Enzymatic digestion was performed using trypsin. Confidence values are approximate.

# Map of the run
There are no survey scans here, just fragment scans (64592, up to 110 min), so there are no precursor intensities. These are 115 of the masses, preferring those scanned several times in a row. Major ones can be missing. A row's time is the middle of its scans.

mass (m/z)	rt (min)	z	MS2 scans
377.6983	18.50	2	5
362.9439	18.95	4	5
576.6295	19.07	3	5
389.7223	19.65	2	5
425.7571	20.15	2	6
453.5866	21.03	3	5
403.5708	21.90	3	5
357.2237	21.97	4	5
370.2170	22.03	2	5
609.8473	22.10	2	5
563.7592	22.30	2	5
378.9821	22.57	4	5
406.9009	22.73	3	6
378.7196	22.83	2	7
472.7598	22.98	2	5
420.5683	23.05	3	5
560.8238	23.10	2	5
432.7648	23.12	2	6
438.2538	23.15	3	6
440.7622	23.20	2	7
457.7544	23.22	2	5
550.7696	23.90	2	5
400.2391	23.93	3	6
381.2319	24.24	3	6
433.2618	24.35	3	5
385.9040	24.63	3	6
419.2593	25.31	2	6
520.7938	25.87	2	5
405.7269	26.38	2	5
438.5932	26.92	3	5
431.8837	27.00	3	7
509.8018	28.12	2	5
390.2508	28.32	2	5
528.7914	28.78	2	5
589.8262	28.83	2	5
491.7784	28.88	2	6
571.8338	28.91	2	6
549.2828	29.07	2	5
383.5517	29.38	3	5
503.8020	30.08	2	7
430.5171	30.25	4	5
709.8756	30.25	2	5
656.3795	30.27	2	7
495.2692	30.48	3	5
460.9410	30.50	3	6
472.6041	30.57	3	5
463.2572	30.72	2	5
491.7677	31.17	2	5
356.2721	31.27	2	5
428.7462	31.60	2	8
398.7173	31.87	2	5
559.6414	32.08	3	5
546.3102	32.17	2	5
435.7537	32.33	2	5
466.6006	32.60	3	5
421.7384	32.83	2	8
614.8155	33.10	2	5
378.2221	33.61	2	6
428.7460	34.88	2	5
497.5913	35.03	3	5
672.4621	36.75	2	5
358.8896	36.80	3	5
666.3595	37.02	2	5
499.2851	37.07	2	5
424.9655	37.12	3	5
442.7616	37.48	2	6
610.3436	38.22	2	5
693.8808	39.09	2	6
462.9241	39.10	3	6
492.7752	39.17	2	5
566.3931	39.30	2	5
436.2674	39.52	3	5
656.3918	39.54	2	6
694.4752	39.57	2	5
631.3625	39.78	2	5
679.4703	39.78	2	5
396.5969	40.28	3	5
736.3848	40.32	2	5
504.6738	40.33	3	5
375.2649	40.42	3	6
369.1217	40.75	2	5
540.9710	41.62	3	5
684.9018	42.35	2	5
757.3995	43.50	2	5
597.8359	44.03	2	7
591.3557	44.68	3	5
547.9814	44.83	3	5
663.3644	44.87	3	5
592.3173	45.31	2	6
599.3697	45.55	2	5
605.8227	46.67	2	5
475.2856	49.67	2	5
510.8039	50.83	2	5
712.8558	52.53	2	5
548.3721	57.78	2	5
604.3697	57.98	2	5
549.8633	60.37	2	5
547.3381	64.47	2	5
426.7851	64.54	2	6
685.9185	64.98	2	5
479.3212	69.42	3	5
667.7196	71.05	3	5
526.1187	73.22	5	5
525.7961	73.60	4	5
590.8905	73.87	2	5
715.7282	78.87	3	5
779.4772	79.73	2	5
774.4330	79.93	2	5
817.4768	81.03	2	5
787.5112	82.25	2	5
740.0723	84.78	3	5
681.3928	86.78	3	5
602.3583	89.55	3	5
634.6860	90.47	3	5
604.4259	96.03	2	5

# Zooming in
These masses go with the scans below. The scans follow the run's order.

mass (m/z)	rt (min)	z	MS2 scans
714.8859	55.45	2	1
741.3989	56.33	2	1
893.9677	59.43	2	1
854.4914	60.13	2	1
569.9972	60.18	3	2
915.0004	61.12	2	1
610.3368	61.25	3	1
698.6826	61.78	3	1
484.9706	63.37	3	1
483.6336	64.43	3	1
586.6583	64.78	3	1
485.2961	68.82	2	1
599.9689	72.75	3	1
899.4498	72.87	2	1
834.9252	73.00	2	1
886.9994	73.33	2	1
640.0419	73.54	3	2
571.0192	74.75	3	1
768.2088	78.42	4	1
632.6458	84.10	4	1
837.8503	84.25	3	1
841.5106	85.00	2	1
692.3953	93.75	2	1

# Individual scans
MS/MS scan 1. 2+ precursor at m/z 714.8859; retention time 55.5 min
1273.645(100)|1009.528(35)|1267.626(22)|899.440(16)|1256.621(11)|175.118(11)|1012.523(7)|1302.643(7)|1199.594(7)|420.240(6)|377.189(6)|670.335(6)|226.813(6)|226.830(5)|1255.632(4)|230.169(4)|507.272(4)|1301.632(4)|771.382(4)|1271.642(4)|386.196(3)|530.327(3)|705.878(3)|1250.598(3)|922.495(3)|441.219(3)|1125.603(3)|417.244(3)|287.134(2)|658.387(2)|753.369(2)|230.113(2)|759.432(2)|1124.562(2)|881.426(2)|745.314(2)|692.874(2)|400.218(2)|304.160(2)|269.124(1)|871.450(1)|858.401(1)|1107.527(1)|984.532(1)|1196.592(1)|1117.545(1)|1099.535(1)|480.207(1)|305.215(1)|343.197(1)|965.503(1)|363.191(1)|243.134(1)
Assignments: 175.118 = y1 +R | 304.160 = y2 +E | 417.244 = y3 +I | 530.327 = y4 +I | 658.387 = y5 +Q | 759.432 = y6 +T | 922.495 = y7 +Y | 1009.528 = y8 +S | 420.240 = b1 +[TMTpro]-D | 507.272 = b2 +S | 670.335 = b3 +Y | 771.382 = b4 +T | 899.440 = b5 +Q | 1012.523 = b6 +I | 1125.603 = b7 +I | 287.134 = y2-NH3 | 400.218 = y3-NH3 | 753.369 = b4-H2O | 881.426 = b5-H2O | 871.450 = a5 | 984.532 = a6 | 705.878 = precursor-H2O(2+) | 343.197 = internal-TQI | 480.207 = internal-SYTQ | 305.215 = intact tag
Rank 1: [TMTpro]-DSYTQIIER (99%)

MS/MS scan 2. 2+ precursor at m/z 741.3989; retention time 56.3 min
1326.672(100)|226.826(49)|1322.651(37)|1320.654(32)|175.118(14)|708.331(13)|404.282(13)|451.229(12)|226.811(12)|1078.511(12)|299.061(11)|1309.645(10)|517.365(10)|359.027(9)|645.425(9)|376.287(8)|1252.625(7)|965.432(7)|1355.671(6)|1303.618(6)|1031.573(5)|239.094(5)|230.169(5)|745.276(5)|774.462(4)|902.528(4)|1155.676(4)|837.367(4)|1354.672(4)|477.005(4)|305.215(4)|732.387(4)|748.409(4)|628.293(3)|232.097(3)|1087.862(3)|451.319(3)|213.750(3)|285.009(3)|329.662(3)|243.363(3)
Assignments: 175.118 = y1 +R | 451.229 = y3 +FE | 708.331 = y5 +QE | 837.367 = y6 +E | 965.432 = y7 +Q | 1078.511 = y8 +L | 404.282 = b1 +[TMTpro]-V | 517.365 = b2 +L | 645.425 = b3 +Q | 774.462 = b4 +E | 902.528 = b5 +Q | 1031.573 = b6 +E | 376.287 = a1 | 732.387 = precursor-H2O(2+) | 305.215 = intact tag
Rank 1: [TMTpro]-VLQEQEFER (99%)

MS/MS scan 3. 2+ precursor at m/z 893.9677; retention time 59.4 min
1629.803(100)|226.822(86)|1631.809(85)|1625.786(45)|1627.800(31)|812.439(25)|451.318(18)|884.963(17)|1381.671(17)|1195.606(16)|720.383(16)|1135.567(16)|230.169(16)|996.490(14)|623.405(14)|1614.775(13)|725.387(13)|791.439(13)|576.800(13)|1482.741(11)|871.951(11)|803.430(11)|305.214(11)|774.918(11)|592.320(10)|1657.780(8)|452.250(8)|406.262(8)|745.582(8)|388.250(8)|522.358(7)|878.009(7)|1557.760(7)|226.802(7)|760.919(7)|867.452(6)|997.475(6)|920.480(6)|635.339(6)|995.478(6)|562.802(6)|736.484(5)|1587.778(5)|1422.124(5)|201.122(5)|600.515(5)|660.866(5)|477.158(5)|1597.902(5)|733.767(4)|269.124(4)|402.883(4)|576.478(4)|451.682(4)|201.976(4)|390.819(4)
Assignments: 635.339 = y6 | 791.439 = y7 +R | 920.480 = y8 +E | 1195.606 = y10 +QF | 1381.671 = y12 +GE | 406.262 = b1 +[TMTpro]-T | 592.320 = b3 +GE | 720.383 = b4 +Q | 867.452 = b5 +F | 996.490 = b6 +E | 576.800 = b7(2+) +R | 725.387 = b10(2+) +PVT | 774.918 = b11(2+) +V | 803.430 = b12(2+) +G | 1135.567 = b7-NH3 | 884.963 = precursor-H2O(2+) | 305.214 = intact tag
Rank 1: [TMTpro]-TGEQFERPVTVGY (99%)

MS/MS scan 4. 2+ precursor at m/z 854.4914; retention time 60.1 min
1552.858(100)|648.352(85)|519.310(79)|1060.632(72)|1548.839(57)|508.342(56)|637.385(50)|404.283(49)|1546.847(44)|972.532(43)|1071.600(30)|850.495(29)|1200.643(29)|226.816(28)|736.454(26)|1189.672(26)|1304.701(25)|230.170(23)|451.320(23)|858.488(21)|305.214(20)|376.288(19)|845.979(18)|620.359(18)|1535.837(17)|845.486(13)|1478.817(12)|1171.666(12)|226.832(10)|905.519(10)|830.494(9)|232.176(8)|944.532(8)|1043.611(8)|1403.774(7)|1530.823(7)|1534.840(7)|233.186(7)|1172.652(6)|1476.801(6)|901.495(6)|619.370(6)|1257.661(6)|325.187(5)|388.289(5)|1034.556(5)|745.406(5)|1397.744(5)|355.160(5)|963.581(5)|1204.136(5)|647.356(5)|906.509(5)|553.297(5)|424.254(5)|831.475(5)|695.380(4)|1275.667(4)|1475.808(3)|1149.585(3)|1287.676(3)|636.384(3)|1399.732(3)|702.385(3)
Assignments: 451.320 = y1 +K[TMTpro] | 508.342 = y2 +G | 637.385 = y3 +E | 736.454 = y4 +V | 850.495 = y5 +N | 963.581 = y6 +L | 1060.632 = y7 +P | 1189.672 = y8 +E | 1304.701 = y9 +D | 404.283 = b1 +[TMTpro]-V | 519.310 = b2 +D | 648.352 = b3 +E | 745.406 = b4 +P | 858.488 = b5 +L | 972.532 = b6 +N | 1071.600 = b7 +V | 1200.643 = b8 +E | 1257.661 = b9 +G | 619.370 = y3-H2O | 1043.611 = y7-NH3 | 1171.666 = y8-H2O | 1172.652 = y8-NH3 | 1287.676 = y9-NH3 | 376.288 = a1 | 620.359 = a3 | 830.494 = a5 | 944.532 = a6 | 845.486 = precursor-H2O(2+) | 845.979 = precursor-NH3(2+) | 325.187 = internal-PLN | 424.254 = internal-PLNV | 553.297 = internal-PLNVE | 305.214 = intact tag
Rank 1: [TMTpro]-VDEPLNVEGK[TMTpro] (99%)

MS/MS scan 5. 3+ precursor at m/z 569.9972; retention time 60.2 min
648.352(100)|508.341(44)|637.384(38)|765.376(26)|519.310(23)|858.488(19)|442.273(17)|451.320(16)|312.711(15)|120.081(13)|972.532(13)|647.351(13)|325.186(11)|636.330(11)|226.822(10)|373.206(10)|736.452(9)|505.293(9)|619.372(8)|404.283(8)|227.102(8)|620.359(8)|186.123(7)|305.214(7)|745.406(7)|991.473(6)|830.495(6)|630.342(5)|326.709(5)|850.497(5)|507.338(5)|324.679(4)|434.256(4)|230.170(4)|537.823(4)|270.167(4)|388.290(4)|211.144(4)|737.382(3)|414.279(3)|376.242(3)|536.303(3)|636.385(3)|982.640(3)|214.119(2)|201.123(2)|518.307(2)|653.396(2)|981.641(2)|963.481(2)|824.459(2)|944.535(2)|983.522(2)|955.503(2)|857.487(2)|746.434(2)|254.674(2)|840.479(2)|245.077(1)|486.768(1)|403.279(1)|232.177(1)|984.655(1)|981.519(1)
Same neutral mass as scan 4, at another charge and at about the same time. Shared peaks include that scan's b4, b5, b6, y1, y2, y3, y4 and y5.
Assignments: 451.320 = y1 +K[TMTpro] | 508.341 = y2 +G | 254.674 = y2(2+) | 637.384 = y3 +E | 736.452 = y4 +V | 850.497 = y5 +N | 404.283 = b1 +[TMTpro]-V | 519.310 = b2 +D | 648.352 = b3 +E | 745.406 = b4 +P | 858.488 = b5 +L | 972.532 = b6 +N | 619.372 = y3-H2O | 630.342 = b3-H2O | 840.479 = b5-H2O | 955.503 = b6-NH3 | 620.359 = a3 | 830.495 = a5 | 944.535 = a6 | 186.123 = internal-NV-CO | 211.144 = internal-PL | 214.119 = internal-NV | 227.102 = internal-EP | 245.077 = internal-DE | 325.186 = internal-PLN | 305.214 = intact tag
Rank 1: [TMTpro]-VDEPLNVEGK[TMTpro] (99%)

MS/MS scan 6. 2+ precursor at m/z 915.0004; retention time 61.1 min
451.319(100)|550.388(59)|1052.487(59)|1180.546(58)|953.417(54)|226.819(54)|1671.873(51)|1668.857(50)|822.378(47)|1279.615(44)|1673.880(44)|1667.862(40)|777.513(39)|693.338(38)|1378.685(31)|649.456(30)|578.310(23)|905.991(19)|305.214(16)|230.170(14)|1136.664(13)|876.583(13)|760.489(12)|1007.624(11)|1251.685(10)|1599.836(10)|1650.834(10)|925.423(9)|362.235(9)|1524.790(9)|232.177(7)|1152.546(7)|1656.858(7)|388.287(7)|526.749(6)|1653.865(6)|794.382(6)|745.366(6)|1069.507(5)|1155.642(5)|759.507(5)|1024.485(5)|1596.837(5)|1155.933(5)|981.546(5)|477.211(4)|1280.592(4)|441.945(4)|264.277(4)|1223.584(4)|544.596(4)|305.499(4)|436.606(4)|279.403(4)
Assignments: 451.319 = y1 +K[TMTpro] | 550.388 = y2 +V | 649.456 = y3 +V | 777.513 = y4 +Q | 876.583 = y5 +V | 1007.624 = y6 +M | 1136.664 = y7 +E | 1251.685 = y8 +D | 362.235 = b1 +[TMTpro]-G | 578.310 = b3 +TD | 693.338 = b4 +D | 822.378 = b5 +E | 953.417 = b6 +M | 1052.487 = b7 +V | 1180.546 = b8 +Q | 1279.615 = b9 +V | 1378.685 = b10 +V | 759.507 = y4-H2O | 760.489 = y4-NH3 | 794.382 = a5 | 925.423 = a6 | 1152.546 = a8 | 905.991 = precursor-H2O(2+) | 305.214 = intact tag
Rank 1: [TMTpro]-GTDDEMVQVVK[TMTpro] (99%)

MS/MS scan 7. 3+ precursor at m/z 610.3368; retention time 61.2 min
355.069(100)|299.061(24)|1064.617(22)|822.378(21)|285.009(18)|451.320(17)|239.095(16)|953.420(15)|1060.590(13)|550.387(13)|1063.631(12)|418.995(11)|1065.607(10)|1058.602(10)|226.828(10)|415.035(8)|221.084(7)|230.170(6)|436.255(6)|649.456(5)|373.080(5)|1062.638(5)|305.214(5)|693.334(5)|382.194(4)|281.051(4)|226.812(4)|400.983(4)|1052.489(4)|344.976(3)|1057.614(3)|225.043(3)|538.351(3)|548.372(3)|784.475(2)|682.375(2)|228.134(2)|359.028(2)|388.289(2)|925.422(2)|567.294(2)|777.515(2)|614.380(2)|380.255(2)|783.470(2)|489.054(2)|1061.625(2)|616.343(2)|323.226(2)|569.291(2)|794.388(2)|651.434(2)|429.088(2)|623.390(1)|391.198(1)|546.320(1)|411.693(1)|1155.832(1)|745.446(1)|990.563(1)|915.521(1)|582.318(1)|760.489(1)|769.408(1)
The same neutral mass as scan 6, at another charge and at about the same time. Shared peaks include that scan's b4, b5, b6, b7, y1, y2, y3 and y4.
Assignments: 451.320 = y1 +K[TMTpro] | 550.387 = y2 +V | 649.456 = y3 +V | 777.515 = y4 +Q | 693.334 = b4 | 822.378 = b5 +E | 953.420 = b6 +M | 1052.489 = b7 +V | 760.489 = y4-NH3 | 794.388 = a5 | 925.422 = a6 | 305.214 = intact tag
Rank 1: [TMTpro]-GTDDEMVQVVK[TMTpro] (99%)

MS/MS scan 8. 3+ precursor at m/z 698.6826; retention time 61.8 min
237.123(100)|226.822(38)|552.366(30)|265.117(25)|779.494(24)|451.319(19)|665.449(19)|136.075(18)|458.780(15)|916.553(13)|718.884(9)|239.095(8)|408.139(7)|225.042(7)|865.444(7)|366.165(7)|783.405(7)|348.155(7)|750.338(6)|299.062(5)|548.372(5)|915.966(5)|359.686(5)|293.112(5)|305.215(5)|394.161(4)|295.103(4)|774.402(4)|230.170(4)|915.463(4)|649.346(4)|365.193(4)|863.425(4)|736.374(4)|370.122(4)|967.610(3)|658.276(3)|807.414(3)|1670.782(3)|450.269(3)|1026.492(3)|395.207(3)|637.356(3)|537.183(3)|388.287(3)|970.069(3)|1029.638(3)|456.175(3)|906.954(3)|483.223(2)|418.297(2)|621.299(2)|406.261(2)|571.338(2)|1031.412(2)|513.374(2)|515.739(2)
Assignments: 451.319 = y1 +K[TMTpro] | 552.366 = y2 +T | 665.449 = y3 +L | 779.494 = y4 +N | 916.553 = y5 +H | 458.780 = y5(2+) | 1029.638 = y6 +L | 637.356 = y8(2+) +DE | 718.884 = y9(2+) +Y | 783.405 = y10(2+) +E | 915.463 = y12(2+) +TY | 265.117 = b2 +TY | 366.165 = b3 +T | 658.276 = b5 +YE | 450.269 = y5-NH3(2+) | 774.402 = y10-H2O(2+) | 906.954 = y12-NH3(2+) | 348.155 = b3-H2O | 237.123 = a2 | 293.112 = internal-YE | 365.193 = internal-LHN | 394.161 = internal-TYE | 408.139 = internal-EYD | 456.175 = internal-YEY | 537.183 = internal-EYDE | 136.075 = imm(Y) | 305.215 = intact tag | 915.966 = y12(2+) iso1
Rank 1: TYTYEYDELHNLTK[TMTpro] (99%)

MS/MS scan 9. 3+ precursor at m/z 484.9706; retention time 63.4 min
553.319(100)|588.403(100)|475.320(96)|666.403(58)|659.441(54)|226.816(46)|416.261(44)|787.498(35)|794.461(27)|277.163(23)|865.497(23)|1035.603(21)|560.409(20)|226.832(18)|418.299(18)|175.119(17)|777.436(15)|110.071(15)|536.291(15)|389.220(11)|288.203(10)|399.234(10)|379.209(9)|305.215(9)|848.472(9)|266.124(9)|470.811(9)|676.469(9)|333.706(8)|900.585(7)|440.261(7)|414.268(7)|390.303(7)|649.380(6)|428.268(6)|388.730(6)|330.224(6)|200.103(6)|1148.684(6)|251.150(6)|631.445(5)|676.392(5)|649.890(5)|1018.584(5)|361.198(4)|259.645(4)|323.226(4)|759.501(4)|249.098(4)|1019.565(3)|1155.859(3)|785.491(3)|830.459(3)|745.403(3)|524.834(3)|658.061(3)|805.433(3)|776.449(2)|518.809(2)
Assignments: 175.119 = y1 +R | 288.203 = y2 +L | 416.261 = y3 +Q | 553.319 = y4 +H | 277.163 = y4(2+) | 666.403 = y5 +L | 333.706 = y5(2+) | 794.461 = y6 +Q | 865.497 = y7 +A | 1035.603 = y9 +GL | 418.299 = b1 +[TMTpro]-L | 475.320 = b2 +G | 588.403 = b3 +L | 659.441 = b4 +A | 787.498 = b5 +Q | 900.585 = b6 +L | 399.234 = y3-NH3 | 536.291 = y4-NH3 | 649.380 = y5-NH3 | 777.436 = y6-NH3 | 389.220 = y6-NH3(2+) | 848.472 = y7-NH3 | 1018.584 = y9-NH3 | 390.303 = a1 | 560.409 = a3 | 631.445 = a4 | 759.501 = a5 | 200.103 = internal-AQ | 251.150 = internal-LH | 266.124 = internal-HQ | 379.209 = internal-QLH | 110.071 = imm(H) | 305.215 = intact tag
Rank 1: [TMTpro]-LGLAQLHQLR (99%)

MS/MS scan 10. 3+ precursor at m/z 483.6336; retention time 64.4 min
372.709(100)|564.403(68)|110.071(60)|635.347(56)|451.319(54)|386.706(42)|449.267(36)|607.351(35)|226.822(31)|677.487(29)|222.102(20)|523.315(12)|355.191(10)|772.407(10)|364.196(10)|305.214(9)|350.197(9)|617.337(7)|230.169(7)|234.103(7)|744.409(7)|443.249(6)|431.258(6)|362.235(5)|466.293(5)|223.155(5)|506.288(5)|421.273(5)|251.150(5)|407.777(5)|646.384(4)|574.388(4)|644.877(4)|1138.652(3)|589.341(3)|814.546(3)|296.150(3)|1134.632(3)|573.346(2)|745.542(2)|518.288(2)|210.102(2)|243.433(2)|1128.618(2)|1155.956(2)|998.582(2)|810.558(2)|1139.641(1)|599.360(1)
Assignments: 451.319 = y1 +K[TMTpro] | 564.403 = y2 +L | 677.487 = y3 +L | 814.546 = y4 +H | 407.777 = y4(2+) | 362.235 = b1 +[TMTpro]-G | 449.267 = b2 +S | 635.347 = b3 +W | 772.407 = b4 +H | 386.706 = b4(2+) | 443.249 = b5(2+) +L | 998.582 = b6 +L | 431.258 = b2-H2O | 617.337 = b3-H2O | 421.273 = a2 | 607.351 = a3 | 744.409 = a4 | 223.155 = internal-HL-CO | 251.150 = internal-HL | 110.071 = imm(H) | 305.214 = intact tag
Rank 1: [TMTpro]-GSWHLLK[TMTpro] (99%)

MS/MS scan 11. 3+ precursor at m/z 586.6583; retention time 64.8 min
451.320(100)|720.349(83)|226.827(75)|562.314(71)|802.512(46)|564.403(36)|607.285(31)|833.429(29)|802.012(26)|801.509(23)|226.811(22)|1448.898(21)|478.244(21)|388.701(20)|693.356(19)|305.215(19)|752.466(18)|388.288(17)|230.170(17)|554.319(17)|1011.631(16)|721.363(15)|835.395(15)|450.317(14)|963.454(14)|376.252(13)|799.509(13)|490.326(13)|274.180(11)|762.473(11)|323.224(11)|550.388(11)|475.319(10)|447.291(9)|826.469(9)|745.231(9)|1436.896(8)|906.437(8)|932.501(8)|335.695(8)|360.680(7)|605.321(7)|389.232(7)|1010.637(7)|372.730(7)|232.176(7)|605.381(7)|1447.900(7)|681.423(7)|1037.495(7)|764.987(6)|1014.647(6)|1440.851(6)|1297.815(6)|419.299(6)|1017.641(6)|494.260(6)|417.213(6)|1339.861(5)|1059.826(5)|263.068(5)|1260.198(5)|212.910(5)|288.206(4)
Assignments: 451.320 = y1 +K[TMTpro] | 564.403 = y2 +I | 826.469 = y4 +DM[Oxidation] | 376.252 = b1 +[TMTpro]-A | 605.321 = b3 +DN | 720.349 = b4 +D | 833.429 = b5 +L | 932.501 = b6 +V | 762.473 = y4-CH4SO | 305.215 = intact tag
Rank 1: [TMTpro]-ADNDLVDM[Oxidation]IK[TMTpro] (99%)
Looks chimeric with: [TMTpro]-AADMTGADIEAMTR [z=3] - 447.291 = b2 | 478.244 = y4 | 562.314 = b3 | 607.285 = y5 | 693.356 = b4 | 835.395 = y7 | 906.437 = y8 | 963.454 = y9 | 1037.495 = b8

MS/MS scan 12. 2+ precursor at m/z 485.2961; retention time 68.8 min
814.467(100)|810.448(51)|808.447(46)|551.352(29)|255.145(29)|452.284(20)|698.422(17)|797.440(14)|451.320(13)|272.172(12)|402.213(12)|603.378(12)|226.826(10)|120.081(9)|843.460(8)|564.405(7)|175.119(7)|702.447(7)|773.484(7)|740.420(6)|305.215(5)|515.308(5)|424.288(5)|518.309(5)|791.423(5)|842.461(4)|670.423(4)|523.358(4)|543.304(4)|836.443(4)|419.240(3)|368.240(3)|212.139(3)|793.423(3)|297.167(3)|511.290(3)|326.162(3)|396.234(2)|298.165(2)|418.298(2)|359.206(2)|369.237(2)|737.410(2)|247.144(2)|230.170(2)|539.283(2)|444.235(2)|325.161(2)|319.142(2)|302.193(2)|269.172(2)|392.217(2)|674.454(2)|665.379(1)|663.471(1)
Assignments: nothing assigned
Rank 1: no confident match

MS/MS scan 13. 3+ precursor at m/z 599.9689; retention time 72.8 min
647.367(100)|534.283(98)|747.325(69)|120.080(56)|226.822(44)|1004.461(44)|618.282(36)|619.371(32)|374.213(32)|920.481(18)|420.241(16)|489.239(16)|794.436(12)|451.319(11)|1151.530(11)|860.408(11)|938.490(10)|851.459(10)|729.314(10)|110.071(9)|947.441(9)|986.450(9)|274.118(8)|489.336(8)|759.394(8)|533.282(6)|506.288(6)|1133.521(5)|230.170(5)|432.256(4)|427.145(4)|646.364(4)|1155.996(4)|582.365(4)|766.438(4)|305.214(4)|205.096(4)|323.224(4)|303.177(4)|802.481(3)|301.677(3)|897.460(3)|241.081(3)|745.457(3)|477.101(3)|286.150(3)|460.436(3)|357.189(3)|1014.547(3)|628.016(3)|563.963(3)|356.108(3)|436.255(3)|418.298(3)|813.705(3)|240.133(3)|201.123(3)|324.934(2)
Assignments: 303.177 = y2 +QR | 374.213 = y3 +A | 489.239 = y4 +D | 618.282 = y5 +E | 747.325 = y6 +E | 860.408 = y7 +I | 947.441 = y8 +S | 1004.461 = y9 +G | 1151.530 = y10 +F | 420.241 = b1 +[TMTpro]-D | 534.283 = b2 +N | 647.367 = b3 +I | 794.436 = b4 +F | 851.459 = b5 +G | 938.490 = b6 +S | 286.150 = y2-NH3 | 357.189 = y3-NH3 | 729.314 = y6-H2O | 986.450 = y9-H2O | 1133.521 = y10-H2O | 920.481 = b6-H2O | 506.288 = a2 | 619.371 = a3 | 766.438 = a4 | 201.123 = internal-SI | 205.096 = internal-FG | 120.080 = imm(F) | 305.214 = intact tag
Rank 1: [TMTpro]-DNIFGSIEEDAQR (99%)

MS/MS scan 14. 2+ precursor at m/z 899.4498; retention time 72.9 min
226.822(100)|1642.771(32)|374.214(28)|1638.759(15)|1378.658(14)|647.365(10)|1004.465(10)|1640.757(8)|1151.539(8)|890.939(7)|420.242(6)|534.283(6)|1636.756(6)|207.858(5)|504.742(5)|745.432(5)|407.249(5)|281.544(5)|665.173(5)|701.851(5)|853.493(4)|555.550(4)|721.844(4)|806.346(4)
Same neutral mass as scan 13, in a different charge state and at about the same time. Shared peaks include that scan's b1, b2, b3, y3, y9 and y10.
Assignments: 374.214 = y3 +AQR | 1004.465 = y9 | 1151.539 = y10 +F | 1378.658 = y12 +NI | 420.242 = b1 +[TMTpro]-D | 534.283 = b2 +N | 647.365 = b3 +I | 890.939 = precursor-NH3(2+)
Rank 1: [TMTpro]-DNIFGSIEEDAQR (90%)

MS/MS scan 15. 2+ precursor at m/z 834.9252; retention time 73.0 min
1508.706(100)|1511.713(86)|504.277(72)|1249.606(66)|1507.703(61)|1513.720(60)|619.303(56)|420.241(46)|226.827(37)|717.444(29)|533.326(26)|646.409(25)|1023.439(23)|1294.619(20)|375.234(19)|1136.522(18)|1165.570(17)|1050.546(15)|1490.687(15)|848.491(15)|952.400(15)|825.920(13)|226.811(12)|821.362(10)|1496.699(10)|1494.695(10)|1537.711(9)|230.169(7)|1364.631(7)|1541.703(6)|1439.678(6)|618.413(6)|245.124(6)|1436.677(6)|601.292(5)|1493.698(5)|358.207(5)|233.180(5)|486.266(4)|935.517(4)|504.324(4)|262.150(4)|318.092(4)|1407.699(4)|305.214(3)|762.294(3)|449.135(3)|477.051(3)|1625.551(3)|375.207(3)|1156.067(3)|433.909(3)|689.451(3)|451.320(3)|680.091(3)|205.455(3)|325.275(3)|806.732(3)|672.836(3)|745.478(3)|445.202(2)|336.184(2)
Assignments: 262.150 = y2 +SR | 375.234 = y3 +L | 504.277 = y4 +E | 619.303 = y5 +D | 821.362 = y7 +SD | 952.400 = y8 +M | 1023.439 = y9 +A | 1136.522 = y10 +L | 1249.606 = y11 +L | 420.241 = b1 +[TMTpro]-D | 533.326 = b2 +L | 646.409 = b3 +L | 717.444 = b4 +A | 848.491 = b5 +M | 935.517 = b6 +S | 1050.546 = b7 +D | 1165.570 = b8 +D | 1294.619 = b9 +E | 1407.699 = b10 +L | 245.124 = y2-NH3 | 358.207 = y3-NH3 | 486.266 = y4-H2O | 601.292 = y5-H2O | 618.413 = a3 | 689.451 = a4 | 825.920 = precursor-H2O(2+) | 318.092 = internal-SDD | 449.135 = internal-MSDD | 305.214 = intact tag
Rank 1: [TMTpro]-DLLAMSDDELSR (99%)

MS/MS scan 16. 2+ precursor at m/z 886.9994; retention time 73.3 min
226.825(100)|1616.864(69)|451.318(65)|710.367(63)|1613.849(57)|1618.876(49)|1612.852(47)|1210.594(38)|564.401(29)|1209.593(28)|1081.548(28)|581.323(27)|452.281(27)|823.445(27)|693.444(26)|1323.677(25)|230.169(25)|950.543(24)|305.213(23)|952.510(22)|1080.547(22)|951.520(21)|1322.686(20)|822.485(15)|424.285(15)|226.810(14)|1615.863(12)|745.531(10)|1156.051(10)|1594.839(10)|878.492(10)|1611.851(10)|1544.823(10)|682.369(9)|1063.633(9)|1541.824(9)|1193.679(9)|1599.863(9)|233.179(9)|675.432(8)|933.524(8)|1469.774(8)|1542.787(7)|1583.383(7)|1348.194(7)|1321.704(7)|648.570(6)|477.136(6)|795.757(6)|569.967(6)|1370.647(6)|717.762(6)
Assignments: 451.318 = y1 +K[TMTpro] | 564.401 = y2 +I | 693.444 = y3 +E | 822.485 = y4 +E | 950.543 = y5 +Q | 1063.633 = y6 +I | 1321.704 = y8 +EE | 452.281 = b1 +[TMTpro]-F | 581.323 = b2 +E | 710.367 = b3 +E | 823.445 = b4 +I | 1080.547 = b6 +QE | 1209.593 = b7 +E | 1322.686 = b8 +I | 675.432 = y3-H2O | 933.524 = y5-NH3 | 424.285 = a1 | 682.369 = a3 | 878.492 = precursor-NH3(2+) | 305.213 = intact tag | 1081.548 = b6 iso1 | 1210.594 = b7 iso1
Rank 1: [TMTpro]-FEEIQEEIK[TMTpro] (99%)

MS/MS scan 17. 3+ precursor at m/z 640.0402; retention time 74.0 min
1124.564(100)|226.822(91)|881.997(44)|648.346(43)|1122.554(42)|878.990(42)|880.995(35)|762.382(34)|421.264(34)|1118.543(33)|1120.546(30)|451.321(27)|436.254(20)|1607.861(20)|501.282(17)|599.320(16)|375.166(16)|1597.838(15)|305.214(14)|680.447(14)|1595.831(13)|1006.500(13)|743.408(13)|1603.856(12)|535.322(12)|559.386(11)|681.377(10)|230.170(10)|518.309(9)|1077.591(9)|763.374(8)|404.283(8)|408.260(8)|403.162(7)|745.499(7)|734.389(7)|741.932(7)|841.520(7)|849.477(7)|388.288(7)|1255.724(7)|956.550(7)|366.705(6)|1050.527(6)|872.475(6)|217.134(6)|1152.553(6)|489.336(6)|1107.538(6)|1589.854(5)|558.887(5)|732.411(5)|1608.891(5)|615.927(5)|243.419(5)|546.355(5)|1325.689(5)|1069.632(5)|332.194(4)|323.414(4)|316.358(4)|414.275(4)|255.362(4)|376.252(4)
Assignments: 451.321 = y1 +K[TMTpro] | 841.520 = y4 +AYR | 421.264 = y4(2+) | 956.550 = y5 +D | 1069.632 = y6 +L | 1255.724 = y8 +SV | 741.932 = y10(2+) +VQ | 436.254 = b1 +[TMTpro]-M | 535.322 = b2 +V | 849.477 = b5 +QSV | 1077.591 = b7 +LD | 408.260 = a1 | 305.214 = intact tag
Rank 1: [TMTpro]-MVQSVLDAYRK[TMTpro] (99%)

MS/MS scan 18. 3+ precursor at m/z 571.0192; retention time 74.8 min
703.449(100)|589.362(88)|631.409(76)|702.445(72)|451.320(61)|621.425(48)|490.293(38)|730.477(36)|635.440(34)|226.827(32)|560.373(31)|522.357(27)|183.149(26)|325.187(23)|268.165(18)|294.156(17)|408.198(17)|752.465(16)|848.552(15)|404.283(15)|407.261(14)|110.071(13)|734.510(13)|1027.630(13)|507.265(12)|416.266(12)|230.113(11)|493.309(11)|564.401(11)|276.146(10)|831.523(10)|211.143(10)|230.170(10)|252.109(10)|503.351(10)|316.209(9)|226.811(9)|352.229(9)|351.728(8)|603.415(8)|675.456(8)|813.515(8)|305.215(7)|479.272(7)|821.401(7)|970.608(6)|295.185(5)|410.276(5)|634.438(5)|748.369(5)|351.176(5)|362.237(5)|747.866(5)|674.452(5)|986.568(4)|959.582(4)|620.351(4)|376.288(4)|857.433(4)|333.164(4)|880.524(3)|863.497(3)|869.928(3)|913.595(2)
Assignments: 451.320 = y1 +K[TMTpro] | 564.401 = y2 +L | 621.425 = y3 +G | 752.465 = y4 +M | 880.524 = y5 +Q | 404.283 = b1 +[TMTpro]-V | 503.351 = b2 +V | 560.373 = b3 +G | 631.409 = b4 +A | 730.477 = b5 +V | 831.523 = b6 +T | 959.582 = b7 +Q | 603.415 = y3-H2O | 863.497 = y5-NH3 | 813.515 = b6-H2O | 376.288 = a1 | 305.215 = intact tag
Rank 1: [TMTpro]-VVGAVTQMGLK[TMTpro] (99%)

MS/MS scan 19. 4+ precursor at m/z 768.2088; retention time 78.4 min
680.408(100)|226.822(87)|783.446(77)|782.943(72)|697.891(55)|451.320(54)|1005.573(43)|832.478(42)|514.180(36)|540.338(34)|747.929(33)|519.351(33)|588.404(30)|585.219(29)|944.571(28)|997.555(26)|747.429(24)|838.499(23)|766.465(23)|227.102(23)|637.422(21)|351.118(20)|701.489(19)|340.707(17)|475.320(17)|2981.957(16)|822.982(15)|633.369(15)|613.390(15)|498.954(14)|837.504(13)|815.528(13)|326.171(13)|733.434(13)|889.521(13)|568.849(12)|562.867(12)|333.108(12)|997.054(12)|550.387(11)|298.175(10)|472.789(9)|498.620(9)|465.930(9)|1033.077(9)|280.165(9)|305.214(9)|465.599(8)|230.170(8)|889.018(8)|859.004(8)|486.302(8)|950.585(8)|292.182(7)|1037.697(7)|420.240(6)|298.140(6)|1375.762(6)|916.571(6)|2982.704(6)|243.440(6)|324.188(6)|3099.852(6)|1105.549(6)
Assignments: 451.320 = y1 +K[TMTpro] | 1037.697 = y4 +PGK[TMTpro] | 519.351 = y4(2+) | 562.867 = y5(2+) +S | 613.390 = y6(2+) +T | 822.982 = y9(2+) +YQQ | 475.320 = b2 +[TMTpro]-GI | 588.404 = b3 +I | 701.489 = b4 +L | 815.528 = b5 +N | 944.571 = b6 +E | 305.214 = intact tag
Rank 1: [TMTpro]-GIILNEPSLIAYQQTSPGK[TMTpro]K[TMTpro] (99%)

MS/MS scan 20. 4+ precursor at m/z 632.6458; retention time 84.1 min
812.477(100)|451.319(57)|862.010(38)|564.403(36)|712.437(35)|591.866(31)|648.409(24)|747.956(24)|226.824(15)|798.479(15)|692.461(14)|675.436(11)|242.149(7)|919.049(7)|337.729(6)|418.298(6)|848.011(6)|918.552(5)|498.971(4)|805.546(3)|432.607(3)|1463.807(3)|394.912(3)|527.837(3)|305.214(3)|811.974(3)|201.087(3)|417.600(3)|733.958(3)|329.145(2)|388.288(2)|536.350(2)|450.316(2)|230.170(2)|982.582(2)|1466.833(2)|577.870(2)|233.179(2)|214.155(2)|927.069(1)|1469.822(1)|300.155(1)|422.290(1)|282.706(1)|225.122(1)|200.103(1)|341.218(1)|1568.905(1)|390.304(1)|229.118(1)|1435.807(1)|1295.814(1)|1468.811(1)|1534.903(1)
Assignments: 451.319 = y1 +K[TMTpro] | 564.403 = y2 +I | 282.706 = y2(2+) | 692.461 = y3 +Q | 805.546 = y4 +L | 418.298 = b1 +[TMTpro]-I | 422.290 = b5(2+) | 527.837 = b7(2+) +PN | 591.866 = b8(2+) +Q | 1295.814 = b9 +I | 648.409 = b9(2+) | 712.437 = b10(2+) +Q | 747.956 = b11(2+) +A | 812.477 = b12(2+) +E | 862.010 = b13(2+) +V | 918.552 = b14(2+) +L | 982.582 = b15(2+) +Q | 675.436 = y3-NH3 | 390.304 = a1 | 200.103 = internal-QA | 201.087 = internal-AE | 214.155 = internal-QI-CO | 229.118 = internal-EV | 242.149 = internal-QI | 300.155 = internal-AEV | 329.145 = internal-QAE | 341.218 = internal-VLQ | 305.214 = intact tag | 919.049 = b14(2+) iso1
Rank 1: [TMTpro]-ILGVRPNQIQAEVLQIK[TMTpro] (99%)

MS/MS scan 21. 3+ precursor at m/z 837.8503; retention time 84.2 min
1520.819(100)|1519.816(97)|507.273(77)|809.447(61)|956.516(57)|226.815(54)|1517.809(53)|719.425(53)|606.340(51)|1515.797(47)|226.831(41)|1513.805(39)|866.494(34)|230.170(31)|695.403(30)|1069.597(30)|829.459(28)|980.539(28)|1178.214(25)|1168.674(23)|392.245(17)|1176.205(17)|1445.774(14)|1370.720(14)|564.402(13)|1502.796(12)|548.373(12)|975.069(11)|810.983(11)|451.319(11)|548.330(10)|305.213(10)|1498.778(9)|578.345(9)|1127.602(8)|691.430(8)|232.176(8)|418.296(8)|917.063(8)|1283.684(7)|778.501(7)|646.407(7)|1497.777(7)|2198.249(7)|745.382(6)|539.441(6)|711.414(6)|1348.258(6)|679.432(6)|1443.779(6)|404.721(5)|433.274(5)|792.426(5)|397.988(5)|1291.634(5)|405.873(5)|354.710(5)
Assignments: 451.319 = y1 +K[TMTpro] | 564.402 = y2 +L | 679.432 = y3 +D | 778.501 = y4 +V | 418.296 = b1 +[TMTpro]-L | 646.407 = b3 +ID | 810.983 = b8(2+) | 917.063 = b10(2+) +LV | 305.213 = intact tag
Rank 1: [TMTpro]-LIDLYK[TMTpro]EHLVDLK[TMTpro] (90%)

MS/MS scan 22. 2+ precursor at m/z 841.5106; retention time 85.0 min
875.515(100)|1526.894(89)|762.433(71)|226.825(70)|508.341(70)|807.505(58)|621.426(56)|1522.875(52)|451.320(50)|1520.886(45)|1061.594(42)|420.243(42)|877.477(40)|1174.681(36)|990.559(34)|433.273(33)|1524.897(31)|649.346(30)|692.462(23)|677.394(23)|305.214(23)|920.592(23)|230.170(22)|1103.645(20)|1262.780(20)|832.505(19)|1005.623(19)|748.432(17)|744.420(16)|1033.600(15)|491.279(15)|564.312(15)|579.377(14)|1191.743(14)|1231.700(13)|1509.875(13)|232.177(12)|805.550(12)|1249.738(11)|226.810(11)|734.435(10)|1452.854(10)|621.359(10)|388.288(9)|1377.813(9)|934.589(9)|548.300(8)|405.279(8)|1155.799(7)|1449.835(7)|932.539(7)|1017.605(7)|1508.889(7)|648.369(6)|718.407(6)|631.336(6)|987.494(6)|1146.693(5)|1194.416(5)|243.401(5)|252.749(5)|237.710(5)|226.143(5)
Assignments: 451.320 = y1 +K[TMTpro] | 508.341 = y2 +G | 621.426 = y3 +L | 807.505 = y4 +W | 920.592 = y5 +L | 1191.743 = y8 +GTL | 1262.780 = y9 +A | 420.243 = b1 +[TMTpro]-D | 491.279 = b2 +A | 548.300 = b3 +G | 649.346 = b4 +T | 762.433 = b5 +L | 875.515 = b6 +L | 1061.594 = b7 +W | 1174.681 = b8 +L | 1231.700 = b9 +G | 631.336 = b4-H2O | 744.420 = b5-H2O | 734.435 = a5 | 1033.600 = a7 | 832.505 = precursor-H2O(2+) | 305.214 = intact tag
Rank 1: [TMTpro]-DAGTLLWLGK[TMTpro] (99%)

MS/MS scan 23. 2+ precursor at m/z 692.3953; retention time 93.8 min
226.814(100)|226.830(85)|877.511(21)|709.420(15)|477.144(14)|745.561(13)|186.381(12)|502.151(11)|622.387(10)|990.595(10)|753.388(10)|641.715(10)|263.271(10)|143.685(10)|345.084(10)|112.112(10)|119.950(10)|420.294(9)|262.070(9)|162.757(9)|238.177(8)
Assignments: 622.387 = b3 +[TMTpro]-FGI | 709.420 = b4 +S | 877.511 = b6 +PA | 990.595 = b7 +L
Rank 1: [TMTpro]-FGISPALFID (90%)

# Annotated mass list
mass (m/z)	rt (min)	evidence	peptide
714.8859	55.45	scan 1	[TMTpro]-DSYTQIIER
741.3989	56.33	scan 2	[TMTpro]-VLQEQEFER
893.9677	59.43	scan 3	[TMTpro]-TGEQFERPVTVGY
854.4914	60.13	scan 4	[TMTpro]-VDEPLNVEGK[TMTpro]
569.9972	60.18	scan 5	[TMTpro]-VDEPLNVEGK[TMTpro]
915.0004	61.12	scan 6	[TMTpro]-GTDDEMVQVVK[TMTpro]
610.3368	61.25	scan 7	[TMTpro]-GTDDEMVQVVK[TMTpro]
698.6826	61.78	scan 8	TYTYEYDELHNLTK[TMTpro]
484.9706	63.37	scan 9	[TMTpro]-LGLAQLHQLR
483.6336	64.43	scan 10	[TMTpro]-GSWHLLK[TMTpro]
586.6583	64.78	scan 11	[TMTpro]-ADNDLVDM[Oxidation]IK[TMTpro]
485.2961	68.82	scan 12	unassigned
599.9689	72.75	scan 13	[TMTpro]-DNIFGSIEEDAQR
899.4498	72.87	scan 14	[TMTpro]-DNIFGSIEEDAQR
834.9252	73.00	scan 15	[TMTpro]-DLLAMSDDELSR
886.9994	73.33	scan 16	[TMTpro]-FEEIQEEIK[TMTpro]
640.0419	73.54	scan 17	[TMTpro]-MVQSVLDAYRK[TMTpro]
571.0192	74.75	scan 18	[TMTpro]-VVGAVTQMGLK[TMTpro]
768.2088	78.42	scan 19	[TMTpro]-GIILNEPSLIAYQQTSPGK[TMTpro]K[TMTpro]
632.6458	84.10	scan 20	[TMTpro]-ILGVRPNQIQAEVLQIK[TMTpro]
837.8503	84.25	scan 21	[TMTpro]-LIDLYK[TMTpro]EHLVDLK[TMTpro]
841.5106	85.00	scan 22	[TMTpro]-DAGTLLWLGK[TMTpro]
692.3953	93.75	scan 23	[TMTpro]-FGISPALFID